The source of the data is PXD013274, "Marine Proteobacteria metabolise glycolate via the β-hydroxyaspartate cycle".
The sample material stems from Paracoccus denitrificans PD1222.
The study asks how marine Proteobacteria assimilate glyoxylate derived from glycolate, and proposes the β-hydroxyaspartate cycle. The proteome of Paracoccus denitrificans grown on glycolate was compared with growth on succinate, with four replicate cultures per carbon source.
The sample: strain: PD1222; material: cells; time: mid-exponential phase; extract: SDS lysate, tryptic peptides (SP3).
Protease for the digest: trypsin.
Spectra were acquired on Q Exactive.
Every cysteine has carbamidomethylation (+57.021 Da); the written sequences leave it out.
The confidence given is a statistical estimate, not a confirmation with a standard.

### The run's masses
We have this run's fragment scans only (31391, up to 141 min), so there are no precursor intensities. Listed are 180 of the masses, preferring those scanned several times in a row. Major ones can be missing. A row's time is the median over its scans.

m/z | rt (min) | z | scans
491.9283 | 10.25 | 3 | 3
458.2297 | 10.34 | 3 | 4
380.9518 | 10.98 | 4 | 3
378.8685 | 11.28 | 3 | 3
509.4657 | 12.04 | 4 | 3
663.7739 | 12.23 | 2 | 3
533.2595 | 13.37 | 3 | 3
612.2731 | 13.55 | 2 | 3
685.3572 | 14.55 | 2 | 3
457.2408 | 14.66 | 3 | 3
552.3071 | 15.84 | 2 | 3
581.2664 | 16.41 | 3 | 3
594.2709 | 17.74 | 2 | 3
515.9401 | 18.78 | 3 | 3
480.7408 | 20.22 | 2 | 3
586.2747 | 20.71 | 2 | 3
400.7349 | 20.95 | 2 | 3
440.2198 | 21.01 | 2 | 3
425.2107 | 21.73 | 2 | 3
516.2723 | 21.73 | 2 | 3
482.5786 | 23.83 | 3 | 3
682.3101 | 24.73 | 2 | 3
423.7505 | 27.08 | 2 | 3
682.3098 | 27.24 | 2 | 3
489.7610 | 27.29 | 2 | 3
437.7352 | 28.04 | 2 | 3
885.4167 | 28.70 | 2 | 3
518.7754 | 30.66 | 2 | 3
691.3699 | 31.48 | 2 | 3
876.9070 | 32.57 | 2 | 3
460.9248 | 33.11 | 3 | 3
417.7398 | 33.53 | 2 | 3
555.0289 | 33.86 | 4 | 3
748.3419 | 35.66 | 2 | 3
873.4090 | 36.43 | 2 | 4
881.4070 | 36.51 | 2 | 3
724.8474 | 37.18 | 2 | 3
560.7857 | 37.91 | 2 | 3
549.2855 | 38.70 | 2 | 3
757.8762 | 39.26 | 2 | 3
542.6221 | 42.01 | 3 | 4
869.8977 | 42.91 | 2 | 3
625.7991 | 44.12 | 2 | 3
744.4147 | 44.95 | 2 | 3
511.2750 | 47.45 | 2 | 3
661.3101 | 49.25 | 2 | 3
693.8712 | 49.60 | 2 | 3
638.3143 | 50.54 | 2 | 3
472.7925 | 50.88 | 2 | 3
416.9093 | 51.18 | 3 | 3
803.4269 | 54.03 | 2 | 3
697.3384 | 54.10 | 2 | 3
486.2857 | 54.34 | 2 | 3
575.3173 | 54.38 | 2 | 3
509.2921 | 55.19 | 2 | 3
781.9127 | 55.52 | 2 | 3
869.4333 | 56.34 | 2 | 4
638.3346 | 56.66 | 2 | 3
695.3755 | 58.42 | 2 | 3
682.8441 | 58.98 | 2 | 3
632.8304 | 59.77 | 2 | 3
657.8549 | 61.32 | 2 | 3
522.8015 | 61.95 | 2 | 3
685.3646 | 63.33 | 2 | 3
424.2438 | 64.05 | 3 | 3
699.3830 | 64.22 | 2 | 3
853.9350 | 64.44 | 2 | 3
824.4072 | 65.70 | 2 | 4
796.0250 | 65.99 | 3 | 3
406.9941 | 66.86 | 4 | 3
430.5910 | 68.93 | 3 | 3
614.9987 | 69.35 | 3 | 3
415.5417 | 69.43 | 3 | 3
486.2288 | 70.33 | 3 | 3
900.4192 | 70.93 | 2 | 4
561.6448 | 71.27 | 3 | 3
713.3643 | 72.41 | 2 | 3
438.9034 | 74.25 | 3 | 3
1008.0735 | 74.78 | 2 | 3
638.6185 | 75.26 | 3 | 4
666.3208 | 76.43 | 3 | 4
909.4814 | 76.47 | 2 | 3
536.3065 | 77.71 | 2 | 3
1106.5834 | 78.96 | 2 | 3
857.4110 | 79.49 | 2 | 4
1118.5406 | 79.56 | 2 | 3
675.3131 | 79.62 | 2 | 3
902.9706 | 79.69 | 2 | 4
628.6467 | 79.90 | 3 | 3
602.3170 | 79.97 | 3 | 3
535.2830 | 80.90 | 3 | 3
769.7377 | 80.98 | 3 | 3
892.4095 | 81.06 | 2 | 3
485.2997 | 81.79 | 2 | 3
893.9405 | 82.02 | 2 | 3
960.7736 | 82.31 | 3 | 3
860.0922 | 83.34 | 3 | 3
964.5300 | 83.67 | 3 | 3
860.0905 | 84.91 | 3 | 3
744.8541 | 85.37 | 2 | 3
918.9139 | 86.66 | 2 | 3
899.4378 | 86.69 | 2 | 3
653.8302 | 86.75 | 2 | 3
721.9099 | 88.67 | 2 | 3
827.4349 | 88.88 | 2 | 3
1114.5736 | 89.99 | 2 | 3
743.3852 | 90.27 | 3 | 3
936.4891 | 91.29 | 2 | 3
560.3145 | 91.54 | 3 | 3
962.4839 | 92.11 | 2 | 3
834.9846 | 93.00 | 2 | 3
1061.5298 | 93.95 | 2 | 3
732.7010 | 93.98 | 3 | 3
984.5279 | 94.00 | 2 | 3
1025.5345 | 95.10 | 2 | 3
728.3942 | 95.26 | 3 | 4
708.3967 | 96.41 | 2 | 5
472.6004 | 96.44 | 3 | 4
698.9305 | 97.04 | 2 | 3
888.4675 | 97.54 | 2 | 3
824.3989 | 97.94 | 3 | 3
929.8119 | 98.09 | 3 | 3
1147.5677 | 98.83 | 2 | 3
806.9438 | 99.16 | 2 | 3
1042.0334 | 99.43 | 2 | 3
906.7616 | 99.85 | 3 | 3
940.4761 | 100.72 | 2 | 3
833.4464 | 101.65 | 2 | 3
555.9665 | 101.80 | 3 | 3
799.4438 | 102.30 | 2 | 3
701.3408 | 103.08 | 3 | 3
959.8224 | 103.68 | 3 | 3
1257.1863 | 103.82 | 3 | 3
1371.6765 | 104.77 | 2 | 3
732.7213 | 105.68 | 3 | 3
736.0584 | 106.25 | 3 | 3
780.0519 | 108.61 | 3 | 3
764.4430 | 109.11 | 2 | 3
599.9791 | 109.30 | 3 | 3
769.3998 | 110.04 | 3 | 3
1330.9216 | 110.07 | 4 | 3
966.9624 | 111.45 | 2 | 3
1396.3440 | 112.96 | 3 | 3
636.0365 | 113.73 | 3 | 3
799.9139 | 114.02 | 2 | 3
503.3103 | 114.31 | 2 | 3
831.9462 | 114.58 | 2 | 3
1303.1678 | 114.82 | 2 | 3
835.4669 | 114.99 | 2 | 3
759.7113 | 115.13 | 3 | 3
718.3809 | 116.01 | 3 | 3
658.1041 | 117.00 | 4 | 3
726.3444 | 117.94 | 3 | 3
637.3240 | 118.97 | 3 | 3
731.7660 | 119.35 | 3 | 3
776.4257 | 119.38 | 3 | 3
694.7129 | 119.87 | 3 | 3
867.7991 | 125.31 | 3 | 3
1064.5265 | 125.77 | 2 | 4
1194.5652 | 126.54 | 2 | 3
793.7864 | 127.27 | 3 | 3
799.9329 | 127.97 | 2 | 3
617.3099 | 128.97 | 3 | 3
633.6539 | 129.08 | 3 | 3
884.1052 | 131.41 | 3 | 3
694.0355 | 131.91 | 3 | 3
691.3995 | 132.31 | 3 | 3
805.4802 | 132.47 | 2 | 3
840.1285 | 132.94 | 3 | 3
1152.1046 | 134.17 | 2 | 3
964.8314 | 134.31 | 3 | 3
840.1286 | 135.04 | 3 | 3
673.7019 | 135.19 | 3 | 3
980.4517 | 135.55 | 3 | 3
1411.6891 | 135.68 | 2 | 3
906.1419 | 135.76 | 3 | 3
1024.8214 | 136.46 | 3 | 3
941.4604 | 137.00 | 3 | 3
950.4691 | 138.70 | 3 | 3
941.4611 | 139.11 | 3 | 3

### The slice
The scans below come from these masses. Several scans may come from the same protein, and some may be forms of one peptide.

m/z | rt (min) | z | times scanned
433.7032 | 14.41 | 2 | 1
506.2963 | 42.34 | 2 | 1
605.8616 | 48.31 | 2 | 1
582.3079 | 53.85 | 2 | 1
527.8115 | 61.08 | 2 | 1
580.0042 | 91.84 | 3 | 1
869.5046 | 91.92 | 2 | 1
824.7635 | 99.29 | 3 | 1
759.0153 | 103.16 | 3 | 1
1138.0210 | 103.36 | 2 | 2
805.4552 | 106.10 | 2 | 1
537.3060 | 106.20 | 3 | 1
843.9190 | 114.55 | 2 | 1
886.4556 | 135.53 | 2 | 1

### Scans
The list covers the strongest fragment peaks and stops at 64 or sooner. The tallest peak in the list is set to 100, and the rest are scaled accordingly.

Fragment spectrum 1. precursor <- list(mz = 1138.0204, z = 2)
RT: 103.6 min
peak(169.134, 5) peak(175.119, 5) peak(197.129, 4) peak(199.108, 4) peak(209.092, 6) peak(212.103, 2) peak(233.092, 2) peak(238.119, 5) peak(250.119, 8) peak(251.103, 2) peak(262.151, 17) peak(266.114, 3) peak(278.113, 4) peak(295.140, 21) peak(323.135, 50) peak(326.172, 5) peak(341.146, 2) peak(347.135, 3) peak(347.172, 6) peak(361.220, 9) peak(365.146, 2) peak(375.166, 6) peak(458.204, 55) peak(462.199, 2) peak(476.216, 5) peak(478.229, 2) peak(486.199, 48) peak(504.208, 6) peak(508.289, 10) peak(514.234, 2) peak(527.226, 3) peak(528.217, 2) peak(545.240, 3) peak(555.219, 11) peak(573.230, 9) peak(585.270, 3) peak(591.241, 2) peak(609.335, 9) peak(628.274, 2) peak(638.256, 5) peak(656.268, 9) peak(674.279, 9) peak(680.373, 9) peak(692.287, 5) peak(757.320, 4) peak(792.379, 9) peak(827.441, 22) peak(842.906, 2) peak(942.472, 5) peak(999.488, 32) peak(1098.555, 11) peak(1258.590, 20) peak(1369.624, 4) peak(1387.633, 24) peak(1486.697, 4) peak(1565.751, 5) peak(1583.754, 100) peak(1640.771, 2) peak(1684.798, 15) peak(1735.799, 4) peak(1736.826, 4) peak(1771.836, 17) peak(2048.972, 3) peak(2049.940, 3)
ID: EPGGYSTPVECVGDFATFVSR
Confidence: 99%
Other candidates: n/a
Fragment assignments:
169.134 → internal PV-28
175.119 → y1
197.129 → internal PV
199.108 → a2
209.092 → b2-18
212.103 → internal PGG
233.092 → internal YS-18
251.103 → internal YS
262.151 → y2
266.114 → b3-18
278.113 → internal GGY
323.135 → b4-18
326.172 → internal PVE
341.146 → b4
361.220 → y3
365.146 → internal GGYS
375.166 → internal PGGY
462.199 → internal PGGYS
476.216 → a5
486.199 → b5-18
504.208 → b5
508.289 → y4
573.230 → b6-18
585.270 → internal PVECV
591.241 → b6
609.335 → y5
674.279 → b7-18
680.373 → y6
692.287 → b7
792.379 → y14(2+)
827.441 → y7
842.906 → y15(2+)
942.472 → y8
999.488 → y9
1098.555 → y10
1258.590 → y11
1369.624 → y12-18
1387.633 → y12
1486.697 → y13
1565.751 → y14-18
1583.754 → y14
1684.798 → y15
1771.836 → y16

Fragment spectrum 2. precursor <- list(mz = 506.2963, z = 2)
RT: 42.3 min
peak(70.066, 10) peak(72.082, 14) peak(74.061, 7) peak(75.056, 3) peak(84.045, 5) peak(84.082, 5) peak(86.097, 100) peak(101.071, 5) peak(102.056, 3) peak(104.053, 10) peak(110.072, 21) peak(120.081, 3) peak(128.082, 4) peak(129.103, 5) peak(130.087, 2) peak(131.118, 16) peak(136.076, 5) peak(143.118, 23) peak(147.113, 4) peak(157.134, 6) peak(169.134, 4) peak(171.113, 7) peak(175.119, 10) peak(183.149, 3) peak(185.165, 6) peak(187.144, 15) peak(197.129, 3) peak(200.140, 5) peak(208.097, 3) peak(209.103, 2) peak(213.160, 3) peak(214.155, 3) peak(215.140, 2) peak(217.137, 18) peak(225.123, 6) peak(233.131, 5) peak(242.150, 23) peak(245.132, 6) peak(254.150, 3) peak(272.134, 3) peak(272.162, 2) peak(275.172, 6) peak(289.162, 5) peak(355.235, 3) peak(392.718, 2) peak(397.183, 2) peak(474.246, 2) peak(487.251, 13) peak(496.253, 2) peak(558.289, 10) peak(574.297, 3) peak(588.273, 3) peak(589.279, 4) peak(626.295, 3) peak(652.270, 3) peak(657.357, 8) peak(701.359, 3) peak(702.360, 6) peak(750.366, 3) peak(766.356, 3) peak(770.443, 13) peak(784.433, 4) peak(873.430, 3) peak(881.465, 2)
ID: LQLVAPDGAK
Confidence: 99%
Other candidates: n/a
Fragment assignments:
70.066 → imm. P
72.082 → imm. V
84.045 → imm. Q-17
84.082 → imm. K-17
86.097 → imm. L/I
101.071 → imm. Q
129.103 → y1-18
130.087 → y1-17
143.118 → internal VA-28
147.113 → y1
171.113 → internal VA
185.165 → internal LV-28
200.140 → y2-18
213.160 → internal LV
214.155 → a2
225.123 → b2-17
242.150 → b2
275.172 → y3
355.235 → b3
487.251 → y5
558.289 → y6
657.357 → y7
770.443 → y8
881.465 → y9-17

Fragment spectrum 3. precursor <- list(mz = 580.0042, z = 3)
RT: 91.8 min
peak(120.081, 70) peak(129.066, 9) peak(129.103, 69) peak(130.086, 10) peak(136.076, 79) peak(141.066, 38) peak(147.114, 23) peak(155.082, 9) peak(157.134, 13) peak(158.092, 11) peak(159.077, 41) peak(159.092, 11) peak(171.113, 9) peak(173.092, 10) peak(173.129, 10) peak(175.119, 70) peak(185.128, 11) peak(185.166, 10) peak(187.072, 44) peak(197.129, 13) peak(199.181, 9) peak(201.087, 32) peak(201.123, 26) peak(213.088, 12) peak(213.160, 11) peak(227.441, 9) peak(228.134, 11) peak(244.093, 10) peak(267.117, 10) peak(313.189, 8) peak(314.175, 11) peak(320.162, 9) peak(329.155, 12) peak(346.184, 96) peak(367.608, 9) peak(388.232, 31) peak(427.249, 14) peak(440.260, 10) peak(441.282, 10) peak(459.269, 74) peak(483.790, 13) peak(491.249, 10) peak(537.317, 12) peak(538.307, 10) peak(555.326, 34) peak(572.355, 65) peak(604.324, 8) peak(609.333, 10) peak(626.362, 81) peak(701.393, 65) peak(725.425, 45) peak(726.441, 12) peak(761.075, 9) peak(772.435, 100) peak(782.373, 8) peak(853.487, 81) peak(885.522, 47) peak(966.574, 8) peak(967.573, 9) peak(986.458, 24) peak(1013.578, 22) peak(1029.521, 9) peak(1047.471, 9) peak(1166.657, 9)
ID: KGAALNAVQIAELLGNR
Confidence: 99%
Other candidates: n/a
Fragment assignments:
129.066 → internal GA
157.134 → internal AL-28
158.092 → y1-17
171.113 → internal AV
173.092 → internal AE-28
175.119 → y1
185.128 → internal AL
201.087 → internal AE
228.134 → internal LN
313.189 → internal QIA
329.155 → y3-17
346.184 → y3
427.249 → b9(2+)
441.282 → b5
459.269 → y4
483.790 → b10(2+)
537.317 → b6-18
538.307 → b6-17
555.326 → b6
572.355 → y5
609.333 → b7-17
626.362 → b7
701.393 → y6
725.425 → b8
772.435 → y7
853.487 → b9
885.522 → y8
966.574 → b10
967.573 → b10+i
1013.578 → y9
1166.657 → b12

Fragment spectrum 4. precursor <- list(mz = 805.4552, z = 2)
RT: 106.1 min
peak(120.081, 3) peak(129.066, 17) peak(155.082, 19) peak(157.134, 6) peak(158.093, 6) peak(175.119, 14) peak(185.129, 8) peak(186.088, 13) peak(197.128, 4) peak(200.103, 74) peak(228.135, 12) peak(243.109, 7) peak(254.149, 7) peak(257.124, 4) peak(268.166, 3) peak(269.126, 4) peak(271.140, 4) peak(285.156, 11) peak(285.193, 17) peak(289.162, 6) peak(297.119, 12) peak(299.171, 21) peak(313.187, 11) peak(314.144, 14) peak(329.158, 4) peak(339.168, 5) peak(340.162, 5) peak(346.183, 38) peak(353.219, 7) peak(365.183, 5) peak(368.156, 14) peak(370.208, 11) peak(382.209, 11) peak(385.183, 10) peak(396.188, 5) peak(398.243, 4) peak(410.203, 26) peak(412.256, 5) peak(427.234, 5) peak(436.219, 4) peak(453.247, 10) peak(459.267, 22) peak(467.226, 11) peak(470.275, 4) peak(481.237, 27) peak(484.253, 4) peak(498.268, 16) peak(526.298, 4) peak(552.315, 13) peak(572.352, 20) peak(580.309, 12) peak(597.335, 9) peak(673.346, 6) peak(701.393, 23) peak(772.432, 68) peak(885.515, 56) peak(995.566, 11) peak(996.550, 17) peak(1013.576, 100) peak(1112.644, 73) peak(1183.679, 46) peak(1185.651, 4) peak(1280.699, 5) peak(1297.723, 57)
Relative to scan 3, the neutral mass is about 128.09 Da lighter. The peaks in common include that scan's y1, y3, y4, y5, y6, y7, y8 and y9. Moved by the same mass: scan 3's b5 to 313.187 (b4 here), b6 to 427.234 (b5 here), b7 to 498.268 (b6 here), b8 to 597.335 (b7 here).
ID: GAALNAVQIAELLGNR
Confidence: 99%
Other candidates: n/a
Fragment assignments:
129.066 → b2
157.134 → internal AL-28
158.093 → y1-17
175.119 → y1
185.129 → internal AL
186.088 → internal NA
200.103 → b3
228.135 → internal LN
285.156 → internal NAV
285.193 → a4
289.162 → y2
299.171 → internal ALN
313.187 → b4
329.158 → y3-17
346.183 → y3
370.208 → internal AALN
398.243 → internal LNAV
410.203 → b5-17
412.256 → internal AVQI
427.234 → b5
459.267 → y4
470.275 → a6
481.237 → b6-17
498.268 → b6
572.352 → y5
580.309 → b7-17
597.335 → b7
701.393 → y6
772.432 → y7
885.515 → y8
995.566 → y9-18
996.550 → y9-17
1013.576 → y9
1112.644 → y10
1183.679 → y11
1280.699 → y12-17
1297.723 → y12

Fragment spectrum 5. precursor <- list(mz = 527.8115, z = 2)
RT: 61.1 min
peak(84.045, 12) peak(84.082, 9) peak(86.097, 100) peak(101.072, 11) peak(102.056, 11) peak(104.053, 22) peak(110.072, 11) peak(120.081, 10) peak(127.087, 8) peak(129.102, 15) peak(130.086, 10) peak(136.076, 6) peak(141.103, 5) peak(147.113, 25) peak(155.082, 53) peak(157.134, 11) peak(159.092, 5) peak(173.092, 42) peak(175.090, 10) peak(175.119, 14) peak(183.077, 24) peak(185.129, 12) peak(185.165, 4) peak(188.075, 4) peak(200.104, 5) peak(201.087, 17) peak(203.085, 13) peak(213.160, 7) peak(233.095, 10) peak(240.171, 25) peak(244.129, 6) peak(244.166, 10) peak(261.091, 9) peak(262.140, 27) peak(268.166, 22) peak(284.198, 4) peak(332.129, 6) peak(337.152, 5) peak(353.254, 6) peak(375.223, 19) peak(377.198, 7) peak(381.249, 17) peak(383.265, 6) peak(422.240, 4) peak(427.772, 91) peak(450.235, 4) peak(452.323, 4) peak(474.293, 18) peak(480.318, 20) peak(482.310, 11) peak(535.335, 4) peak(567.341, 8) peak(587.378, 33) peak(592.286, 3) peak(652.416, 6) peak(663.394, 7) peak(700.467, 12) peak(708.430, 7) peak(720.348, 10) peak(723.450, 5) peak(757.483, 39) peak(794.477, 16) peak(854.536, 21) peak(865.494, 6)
ID: EAPGILVIDK
Confidence: 99%
Other candidates: n/a
Fragment assignments:
84.045 → imm. E-18
84.082 → imm. K-17
86.097 → imm. L/I
102.056 → a1
127.087 → internal PG-28
129.102 → y1-18
130.086 → y1-17
147.113 → y1
155.082 → internal PG
173.092 → a2
183.077 → b2-18
185.165 → internal LV-28
201.087 → b2
213.160 → internal LV
244.129 → y2-18
262.140 → y2
268.166 → internal PGI
284.198 → internal GIL
337.152 → b4-18
375.223 → y3
381.249 → internal PGIL
383.265 → internal GILV
427.772 → y8(2+)
450.235 → b5-18
474.293 → y4
480.318 → internal PGILV
587.378 → y5
700.467 → y6
757.483 → y7
854.536 → y8

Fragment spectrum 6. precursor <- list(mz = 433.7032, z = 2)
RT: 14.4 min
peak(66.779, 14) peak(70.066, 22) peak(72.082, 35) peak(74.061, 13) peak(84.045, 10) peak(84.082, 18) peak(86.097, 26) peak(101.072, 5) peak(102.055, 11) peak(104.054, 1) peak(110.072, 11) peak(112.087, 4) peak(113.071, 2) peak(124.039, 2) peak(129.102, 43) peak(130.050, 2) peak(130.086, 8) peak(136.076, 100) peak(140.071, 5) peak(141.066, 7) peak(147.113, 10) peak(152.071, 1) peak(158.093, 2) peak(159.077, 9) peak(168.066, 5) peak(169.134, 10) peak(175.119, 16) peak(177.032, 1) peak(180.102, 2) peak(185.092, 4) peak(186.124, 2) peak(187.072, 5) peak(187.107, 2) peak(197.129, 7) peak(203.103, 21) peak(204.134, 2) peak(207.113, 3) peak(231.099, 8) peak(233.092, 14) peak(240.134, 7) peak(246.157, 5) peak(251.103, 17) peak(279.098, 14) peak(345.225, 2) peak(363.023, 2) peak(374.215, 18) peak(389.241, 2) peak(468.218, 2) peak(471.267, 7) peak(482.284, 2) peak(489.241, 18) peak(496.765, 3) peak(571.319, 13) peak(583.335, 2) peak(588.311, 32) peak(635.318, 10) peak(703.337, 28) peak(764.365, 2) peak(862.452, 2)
ID: YDVDQAR
Confidence: 99%
Other candidates: n/a
Fragment assignments:
72.082 → imm. V
84.045 → imm. Q-17
101.072 → imm. Q
112.087 → imm. R-17
136.076 → imm. Y
158.093 → y1-17
175.119 → y1
246.157 → y2
251.103 → a2
279.098 → b2
374.215 → y3
489.241 → y4
588.311 → y5
703.337 → y6

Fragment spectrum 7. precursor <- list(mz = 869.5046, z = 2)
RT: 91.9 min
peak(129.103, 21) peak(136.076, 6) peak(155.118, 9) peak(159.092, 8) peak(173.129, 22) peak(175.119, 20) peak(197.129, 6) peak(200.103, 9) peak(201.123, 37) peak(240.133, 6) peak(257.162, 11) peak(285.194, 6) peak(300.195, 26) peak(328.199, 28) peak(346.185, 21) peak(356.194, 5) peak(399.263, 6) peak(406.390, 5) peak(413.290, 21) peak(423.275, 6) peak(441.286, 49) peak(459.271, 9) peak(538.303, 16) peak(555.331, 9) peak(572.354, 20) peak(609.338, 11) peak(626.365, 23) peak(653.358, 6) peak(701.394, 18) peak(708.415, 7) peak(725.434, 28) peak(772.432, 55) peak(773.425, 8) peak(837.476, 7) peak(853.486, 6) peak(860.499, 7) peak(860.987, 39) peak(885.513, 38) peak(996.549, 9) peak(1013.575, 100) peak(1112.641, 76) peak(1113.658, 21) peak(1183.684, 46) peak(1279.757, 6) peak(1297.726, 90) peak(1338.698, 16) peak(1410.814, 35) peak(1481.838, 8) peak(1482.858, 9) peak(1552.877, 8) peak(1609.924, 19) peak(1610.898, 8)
Same neutral mass as scan 3, in a different charge state and at about the same time. The peaks in common include scan 3's y1, y3, y4, y5, y6, y7, y8 and y9.
ID: KGAALNAVQIAELLGNR
Confidence: 99%
Other candidates: n/a
Fragment assignments:
175.119 → y1
200.103 → internal GAA
240.133 → b3-17
257.162 → b3
328.199 → b4
346.185 → y3
413.290 → a5
423.275 → b5-18
441.286 → b5
459.271 → y4
538.303 → b6-17
555.331 → b6
572.354 → y5
609.338 → b7-17
626.365 → b7
701.394 → y6
708.415 → b8-17
725.434 → b8
772.432 → y7
853.486 → b9
860.499 → parent-18(2+)
860.987 → parent-17(2+)
885.513 → y8
996.549 → y9-17
1013.575 → y9
1112.641 → y10
1183.684 → y11
1279.757 → b13
1297.726 → y12
1410.814 → y13
1481.838 → y14
1552.877 → y15
1609.924 → y16

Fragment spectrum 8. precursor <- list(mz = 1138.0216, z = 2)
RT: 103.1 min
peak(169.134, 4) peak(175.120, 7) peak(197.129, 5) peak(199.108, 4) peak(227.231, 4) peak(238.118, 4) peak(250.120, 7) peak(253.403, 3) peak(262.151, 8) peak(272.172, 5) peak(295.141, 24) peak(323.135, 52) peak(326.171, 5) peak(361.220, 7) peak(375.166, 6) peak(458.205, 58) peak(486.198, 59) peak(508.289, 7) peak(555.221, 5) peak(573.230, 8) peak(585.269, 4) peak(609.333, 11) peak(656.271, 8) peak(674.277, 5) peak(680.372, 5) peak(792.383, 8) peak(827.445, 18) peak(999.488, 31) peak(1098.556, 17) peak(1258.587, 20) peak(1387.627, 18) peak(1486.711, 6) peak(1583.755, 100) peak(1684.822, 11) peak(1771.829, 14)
The same precursor as scan 1. Shared peaks include scan 1's y9, y10, y11, y12, y13, y14, y14(2+) and y16.
ID: EPGGYSTPVECVGDFATFVSR
Confidence: 99%
Other candidates: n/a
Fragment assignments:
169.134 → internal PV-28
175.120 → y1
197.129 → internal PV
199.108 → a2
262.151 → y2
323.135 → b4-18
326.171 → internal PVE
361.220 → y3
375.166 → internal PGGY
486.198 → b5-18
508.289 → y4
573.230 → b6-18
585.269 → internal PVECV
609.333 → y5
674.277 → b7-18
680.372 → y6
792.383 → y14(2+)
827.445 → y7
999.488 → y9
1098.556 → y10
1258.587 → y11
1387.627 → y12
1486.711 → y13
1583.755 → y14
1771.829 → y16

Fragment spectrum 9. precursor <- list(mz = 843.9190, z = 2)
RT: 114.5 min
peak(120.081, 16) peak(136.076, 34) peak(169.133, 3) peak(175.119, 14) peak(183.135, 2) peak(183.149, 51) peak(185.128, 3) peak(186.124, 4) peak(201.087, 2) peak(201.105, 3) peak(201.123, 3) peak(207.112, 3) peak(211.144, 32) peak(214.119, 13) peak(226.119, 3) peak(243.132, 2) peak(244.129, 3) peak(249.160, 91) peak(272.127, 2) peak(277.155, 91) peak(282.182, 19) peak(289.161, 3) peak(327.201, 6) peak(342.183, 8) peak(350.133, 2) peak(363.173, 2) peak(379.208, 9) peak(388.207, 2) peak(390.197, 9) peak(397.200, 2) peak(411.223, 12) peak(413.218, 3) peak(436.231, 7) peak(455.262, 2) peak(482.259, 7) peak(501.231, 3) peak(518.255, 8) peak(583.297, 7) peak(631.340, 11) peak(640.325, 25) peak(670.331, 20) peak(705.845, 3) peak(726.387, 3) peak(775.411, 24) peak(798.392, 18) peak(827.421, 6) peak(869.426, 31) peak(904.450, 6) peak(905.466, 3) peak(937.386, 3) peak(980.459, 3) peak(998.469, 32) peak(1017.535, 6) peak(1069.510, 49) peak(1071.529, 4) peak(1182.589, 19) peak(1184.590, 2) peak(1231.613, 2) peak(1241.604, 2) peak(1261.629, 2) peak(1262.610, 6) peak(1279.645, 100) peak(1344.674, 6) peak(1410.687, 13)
ID: IYMPLAEAQSFFNR
Confidence: 99%
Other candidates: n/a
Fragment assignments:
120.081 → imm. F
136.076 → imm. Y
175.119 → y1
183.149 → internal PL-28
185.128 → internal LA
201.087 → internal AE
211.144 → internal PL
249.160 → a2
277.155 → b2
282.182 → internal PLA
289.161 → y2
342.183 → internal MPL
411.223 → internal PLAE
436.231 → y3
482.259 → internal PLAEA
583.297 → y4
640.325 → y11(2+)
670.331 → y5
705.845 → y12(2+)
798.392 → y6
869.426 → y7
980.459 → y8-18
998.469 → y8
1069.510 → y9
1182.589 → y10
1261.629 → y11-18
1262.610 → y11-17
1279.645 → y11
1410.687 → y12

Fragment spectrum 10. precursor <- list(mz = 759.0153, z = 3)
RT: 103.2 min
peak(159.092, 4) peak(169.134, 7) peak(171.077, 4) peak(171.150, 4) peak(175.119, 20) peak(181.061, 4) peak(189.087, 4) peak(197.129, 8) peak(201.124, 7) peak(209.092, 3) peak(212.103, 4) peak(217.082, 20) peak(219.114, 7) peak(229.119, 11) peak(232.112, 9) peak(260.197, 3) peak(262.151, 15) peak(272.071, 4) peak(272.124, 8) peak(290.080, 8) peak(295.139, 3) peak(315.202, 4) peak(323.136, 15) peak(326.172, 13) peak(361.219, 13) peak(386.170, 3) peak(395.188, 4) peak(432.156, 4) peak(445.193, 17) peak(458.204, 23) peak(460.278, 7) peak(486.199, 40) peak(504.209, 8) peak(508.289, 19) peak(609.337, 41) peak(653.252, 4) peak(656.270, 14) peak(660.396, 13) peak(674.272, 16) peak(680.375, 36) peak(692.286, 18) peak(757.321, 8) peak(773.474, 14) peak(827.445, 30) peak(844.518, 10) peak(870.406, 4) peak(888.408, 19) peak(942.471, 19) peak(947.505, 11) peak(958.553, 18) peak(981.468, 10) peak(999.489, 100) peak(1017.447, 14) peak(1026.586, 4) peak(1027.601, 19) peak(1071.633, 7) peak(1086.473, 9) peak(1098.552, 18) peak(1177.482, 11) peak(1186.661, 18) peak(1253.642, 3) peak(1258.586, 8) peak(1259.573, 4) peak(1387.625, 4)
The same neutral mass as scan 1, in a different charge state and at about the same time. Recurring here: that scan's y5, y6, y7, y8, y9, y10, y11 and y12.
ID: EPGGYSTPVECVGDFATFVSR
Confidence: 99%
Other candidates: n/a
Fragment assignments:
169.134 → internal PV-28
171.077 → internal ST-18
175.119 → y1
189.087 → internal ST
197.129 → internal PV
201.124 → internal VE-28
209.092 → b2-18
212.103 → internal PGG
219.114 → internal FA
229.119 → internal VE
262.151 → y2
272.071 → internal EC-18
272.124 → internal VGD
290.080 → internal EC
323.136 → b4-18
326.172 → internal PVE
361.219 → y3
432.156 → internal CVGD
486.199 → b5-18
504.209 → b5
508.289 → y4
609.337 → y5
674.272 → b7-18
680.375 → y6
692.286 → b7
827.445 → y7
870.406 → b9-18
888.408 → b9
942.471 → y8
981.468 → y9-18
999.489 → y9
1017.447 → b10
1098.552 → y10
1177.482 → b11
1258.586 → y11
1387.625 → y12

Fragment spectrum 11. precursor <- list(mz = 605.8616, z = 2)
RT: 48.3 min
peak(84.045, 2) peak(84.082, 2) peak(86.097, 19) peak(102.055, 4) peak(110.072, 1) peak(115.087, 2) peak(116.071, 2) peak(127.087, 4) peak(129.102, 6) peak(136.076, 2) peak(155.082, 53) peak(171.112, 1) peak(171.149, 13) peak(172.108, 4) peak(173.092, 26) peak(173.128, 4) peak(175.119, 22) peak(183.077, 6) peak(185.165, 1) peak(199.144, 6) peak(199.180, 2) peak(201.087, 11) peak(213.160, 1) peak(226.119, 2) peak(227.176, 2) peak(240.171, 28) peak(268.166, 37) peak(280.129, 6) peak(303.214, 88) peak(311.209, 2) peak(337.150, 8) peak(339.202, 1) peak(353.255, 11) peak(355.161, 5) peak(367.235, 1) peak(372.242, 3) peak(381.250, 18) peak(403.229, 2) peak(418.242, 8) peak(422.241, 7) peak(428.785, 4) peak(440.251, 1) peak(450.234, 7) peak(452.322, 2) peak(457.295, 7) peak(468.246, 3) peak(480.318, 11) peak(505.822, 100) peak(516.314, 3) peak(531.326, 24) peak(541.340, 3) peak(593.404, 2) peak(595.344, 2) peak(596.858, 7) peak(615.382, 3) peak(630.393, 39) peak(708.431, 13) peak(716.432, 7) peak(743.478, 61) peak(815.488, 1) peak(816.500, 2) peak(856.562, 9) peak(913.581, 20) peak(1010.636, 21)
Compared with scan 5, the neutral mass is about 156.10 Da heavier. Shared peaks include that scan's b2. Shifted by that mass: scan 5's y1 to 303.214 (y2 here), y2 to 418.242 (y3 here), y3 to 531.326 (y4 here), y4 to 630.393 (y5 here), y5 to 743.478 (y6 here).
ID: EAPGILVIDKR
Confidence: 99%
Other candidates: n/a
Fragment assignments:
84.045 → imm. E-18
84.082 → imm. K-17
86.097 → imm. L/I
102.055 → a1
127.087 → internal PG-28
155.082 → internal PG
171.112 → internal GI
173.092 → a2
175.119 → y1
183.077 → b2-18
185.165 → internal LV-28
199.180 → internal IL-28
201.087 → b2
213.160 → internal LV
226.119 → internal APG
227.176 → internal IL
268.166 → internal PGI
280.129 → b3-18
303.214 → y2
337.150 → b4-18
339.202 → internal APGI
355.161 → b4
372.242 → y6(2+)
381.250 → internal PGIL
418.242 → y3
428.785 → y7(2+)
440.251 → a5
450.234 → b5-18
457.295 → y8(2+)
468.246 → b5
480.318 → internal PGILV
505.822 → y9(2+)
531.326 → y4
541.340 → y10(2+)
593.404 → internal PGILVI
596.858 → parent-18(2+)
630.393 → y5
743.478 → y6
856.562 → y7
913.581 → y8
1010.636 → y9
Likely co-fragmented peptide: VVSDKNEQTVTVLVER/3 at m/z 606.00, with b2 199.144, y3 403.229, y4 516.314, y5 615.382, y6 716.432

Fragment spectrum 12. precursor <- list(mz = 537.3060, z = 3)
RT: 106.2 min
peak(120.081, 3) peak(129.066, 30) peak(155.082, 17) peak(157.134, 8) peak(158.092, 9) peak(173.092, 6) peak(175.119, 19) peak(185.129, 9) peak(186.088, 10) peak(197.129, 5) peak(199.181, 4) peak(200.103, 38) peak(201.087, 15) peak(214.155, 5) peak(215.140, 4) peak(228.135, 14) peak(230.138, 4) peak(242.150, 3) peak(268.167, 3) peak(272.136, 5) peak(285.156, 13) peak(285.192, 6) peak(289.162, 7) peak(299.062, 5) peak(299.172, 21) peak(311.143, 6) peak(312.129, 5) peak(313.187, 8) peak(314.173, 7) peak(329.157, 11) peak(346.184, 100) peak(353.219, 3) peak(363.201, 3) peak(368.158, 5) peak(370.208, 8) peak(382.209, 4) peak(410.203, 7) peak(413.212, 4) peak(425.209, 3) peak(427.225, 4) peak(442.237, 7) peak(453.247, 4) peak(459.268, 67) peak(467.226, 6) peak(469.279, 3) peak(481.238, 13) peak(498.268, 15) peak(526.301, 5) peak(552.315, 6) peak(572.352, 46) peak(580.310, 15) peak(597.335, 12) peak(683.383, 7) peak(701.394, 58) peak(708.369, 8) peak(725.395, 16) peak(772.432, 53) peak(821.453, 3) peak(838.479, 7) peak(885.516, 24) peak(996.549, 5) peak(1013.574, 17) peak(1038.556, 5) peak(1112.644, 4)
Same neutral mass as scan 4, in a different charge state and at about the same time. Shared peaks include scan 4's y3, y4, y5, y6, y7, y8, y9 and y10.
ID: GAALNAVQIAELLGNR
Confidence: 99%
Other candidates: n/a
Fragment assignments:
129.066 → b2
157.134 → internal AL-28
158.092 → y1-17
173.092 → internal AE-28
175.119 → y1
185.129 → internal AL
186.088 → internal NA
200.103 → b3
201.087 → internal AE
214.155 → internal QI-28
228.135 → internal LN
230.138 → y4(2+)
242.150 → internal QI
272.136 → y2-17
285.156 → internal NAV
285.192 → a4
289.162 → y2
299.172 → internal ALN
313.187 → b4
314.173 → internal IAE
329.157 → y3-17
346.184 → y3
370.208 → internal AALN
410.203 → b5-17
413.212 → internal NAVQ
442.237 → y4-17
459.268 → y4
481.238 → b6-17
498.268 → b6
572.352 → y5
580.310 → b7-17
597.335 → b7
683.383 → y6-18
701.394 → y6
708.369 → b8-17
725.395 → b8
772.432 → y7
821.453 → b9-17
838.479 → b9
885.516 → y8
996.549 → y9-17
1013.574 → y9
1038.556 → b11
1112.644 → y10

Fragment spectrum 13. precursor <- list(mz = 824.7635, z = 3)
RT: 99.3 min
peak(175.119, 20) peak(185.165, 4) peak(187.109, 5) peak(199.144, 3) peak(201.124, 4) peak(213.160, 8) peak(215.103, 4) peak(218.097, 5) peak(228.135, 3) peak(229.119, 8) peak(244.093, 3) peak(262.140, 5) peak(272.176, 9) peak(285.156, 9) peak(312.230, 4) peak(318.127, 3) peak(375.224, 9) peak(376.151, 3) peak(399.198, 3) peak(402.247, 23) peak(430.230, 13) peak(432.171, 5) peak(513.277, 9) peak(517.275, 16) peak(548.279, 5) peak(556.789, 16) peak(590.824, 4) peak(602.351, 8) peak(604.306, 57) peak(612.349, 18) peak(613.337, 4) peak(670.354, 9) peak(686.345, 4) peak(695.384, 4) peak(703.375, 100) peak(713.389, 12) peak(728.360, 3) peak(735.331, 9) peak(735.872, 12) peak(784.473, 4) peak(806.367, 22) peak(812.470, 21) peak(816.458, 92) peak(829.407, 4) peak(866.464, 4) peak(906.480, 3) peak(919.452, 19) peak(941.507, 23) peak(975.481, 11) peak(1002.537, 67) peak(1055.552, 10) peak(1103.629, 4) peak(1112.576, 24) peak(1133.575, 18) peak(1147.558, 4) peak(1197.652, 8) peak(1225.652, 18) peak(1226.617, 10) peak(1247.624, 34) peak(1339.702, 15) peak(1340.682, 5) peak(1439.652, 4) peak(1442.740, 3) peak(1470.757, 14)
ID: IRQDVTVENGLNMWIVSDNLR
Confidence: 99%
Other candidates: n/a
Fragment assignments:
175.119 → y1
185.165 → internal IV-28
187.109 → internal VS
201.124 → internal VT
213.160 → internal IV
215.103 → internal DV
228.135 → internal LN
229.119 → internal VE
244.093 → internal QD
285.156 → internal NGL
318.127 → internal MW
399.198 → internal NGLN
402.247 → y3
432.171 → internal NMW
513.277 → b4
517.275 → y4
548.279 → b10-17(2+)
556.789 → b10(2+)
604.306 → y5
612.349 → b5
613.337 → b11(2+)
670.354 → b12(2+)
686.345 → y6-17
695.384 → b6-18
703.375 → y6
713.389 → b6
735.872 → b13(2+)
784.473 → a7
812.470 → b7
816.458 → y7
941.507 → b8
1002.537 → y8
1055.552 → b9
1112.576 → b10
1133.575 → y9
1225.652 → b11
1247.624 → y10
1339.702 → b12
1442.740 → a13
1470.757 → b13
Likely co-fragmented peptide: HEPIEEAIIDVDDEYTGAVIDK/3 at m/z 824.39, with y2 262.140, y3 375.224, y6 602.351, b6 735.331, b7 806.367, y8 866.464, b8 919.452, b10 1147.558, y13 1439.652

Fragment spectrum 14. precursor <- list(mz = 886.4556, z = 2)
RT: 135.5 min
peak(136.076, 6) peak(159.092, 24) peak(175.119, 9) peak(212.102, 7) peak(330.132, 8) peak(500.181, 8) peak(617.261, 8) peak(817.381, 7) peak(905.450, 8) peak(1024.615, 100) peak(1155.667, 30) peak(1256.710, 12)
ID: VDDWTMPLLQVLGER
Confidence: 90%
Other candidates: n/a
Fragment assignments:
159.092 → imm. W
175.119 → y1
330.132 → b3
617.261 → b5
1024.615 → y9
1155.667 → y10
1256.710 → y11

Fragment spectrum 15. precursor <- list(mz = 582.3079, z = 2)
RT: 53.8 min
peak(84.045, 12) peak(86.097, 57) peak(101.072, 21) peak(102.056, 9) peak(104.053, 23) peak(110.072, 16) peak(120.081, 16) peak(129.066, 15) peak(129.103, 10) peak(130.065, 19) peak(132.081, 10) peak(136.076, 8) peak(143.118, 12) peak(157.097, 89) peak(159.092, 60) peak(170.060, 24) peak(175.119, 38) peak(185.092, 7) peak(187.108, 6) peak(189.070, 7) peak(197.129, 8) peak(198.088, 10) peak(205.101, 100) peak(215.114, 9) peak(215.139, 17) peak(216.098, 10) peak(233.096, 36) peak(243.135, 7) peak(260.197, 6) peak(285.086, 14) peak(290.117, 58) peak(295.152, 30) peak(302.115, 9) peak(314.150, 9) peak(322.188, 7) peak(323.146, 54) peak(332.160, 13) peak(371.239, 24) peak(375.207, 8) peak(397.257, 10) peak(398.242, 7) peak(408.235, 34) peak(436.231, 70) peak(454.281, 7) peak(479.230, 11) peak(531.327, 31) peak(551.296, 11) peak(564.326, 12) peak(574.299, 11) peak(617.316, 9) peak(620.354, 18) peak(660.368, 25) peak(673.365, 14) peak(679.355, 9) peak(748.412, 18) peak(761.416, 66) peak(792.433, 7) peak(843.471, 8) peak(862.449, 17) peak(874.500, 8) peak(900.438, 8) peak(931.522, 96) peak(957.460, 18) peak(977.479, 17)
ID: TMGLTEGSVLR
Confidence: 99%
Other candidates: n/a
Fragment assignments:
84.045 → imm. E-18
86.097 → imm. L/I
102.056 → imm. E
104.053 → imm. M
175.119 → y1
205.101 → a2
233.096 → b2
290.117 → b3
531.327 → y5
660.368 → y6
761.416 → y7
874.500 → y8
931.522 → y9

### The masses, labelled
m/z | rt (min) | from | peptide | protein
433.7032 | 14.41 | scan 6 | YDVDQAR | Lipoprotein releasing system, transmembrane protein, LolC/E family (A1B343)
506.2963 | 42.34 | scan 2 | LQLVAPDGAK | Lipoprotein releasing system, transmembrane protein, LolC/E family (A1B343)
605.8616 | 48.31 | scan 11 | EAPGILVIDKR | asd
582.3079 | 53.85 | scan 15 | TMGLTEGSVLR | Lipoprotein releasing system, transmembrane protein, LolC/E family (A1B343)
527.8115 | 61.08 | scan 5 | EAPGILVIDK | asd
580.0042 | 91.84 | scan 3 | KGAALNAVQIAELLGNR | asd
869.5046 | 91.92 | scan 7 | KGAALNAVQIAELLGNR | asd
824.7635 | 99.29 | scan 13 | IRQDVTVENGLNMWIVSDNLR | asd
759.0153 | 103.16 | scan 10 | EPGGYSTPVECVGDFATFVSR | asd
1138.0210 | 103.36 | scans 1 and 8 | EPGGYSTPVECVGDFATFVSR | asd
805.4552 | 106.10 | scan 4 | GAALNAVQIAELLGNR | asd
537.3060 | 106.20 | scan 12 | GAALNAVQIAELLGNR | asd
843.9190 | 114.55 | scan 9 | IYMPLAEAQSFFNR | Lipoprotein releasing system, transmembrane protein, LolC/E family (A1B343)
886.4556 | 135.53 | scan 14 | VDDWTMPLLQVLGER | Lipoprotein releasing system, transmembrane protein, LolC/E family (A1B343)

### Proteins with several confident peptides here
- Scans 1, 3, 4, 5, 7, 8, 10, 11, 12 and 13: 6 peptides of Aspartate-semialdehyde dehydrogenase (asd, A1B5R5). These scans cover residues 266-335 of its 340 residues.
- Scans 2, 6, 9, 14 and 15: 5 peptides of Lipoprotein releasing system, transmembrane protein, LolC/E family (Pden_1840, A1B343). These scans cover residues 184-193, 216-236, 253-267 and 326-336 of its 433 residues.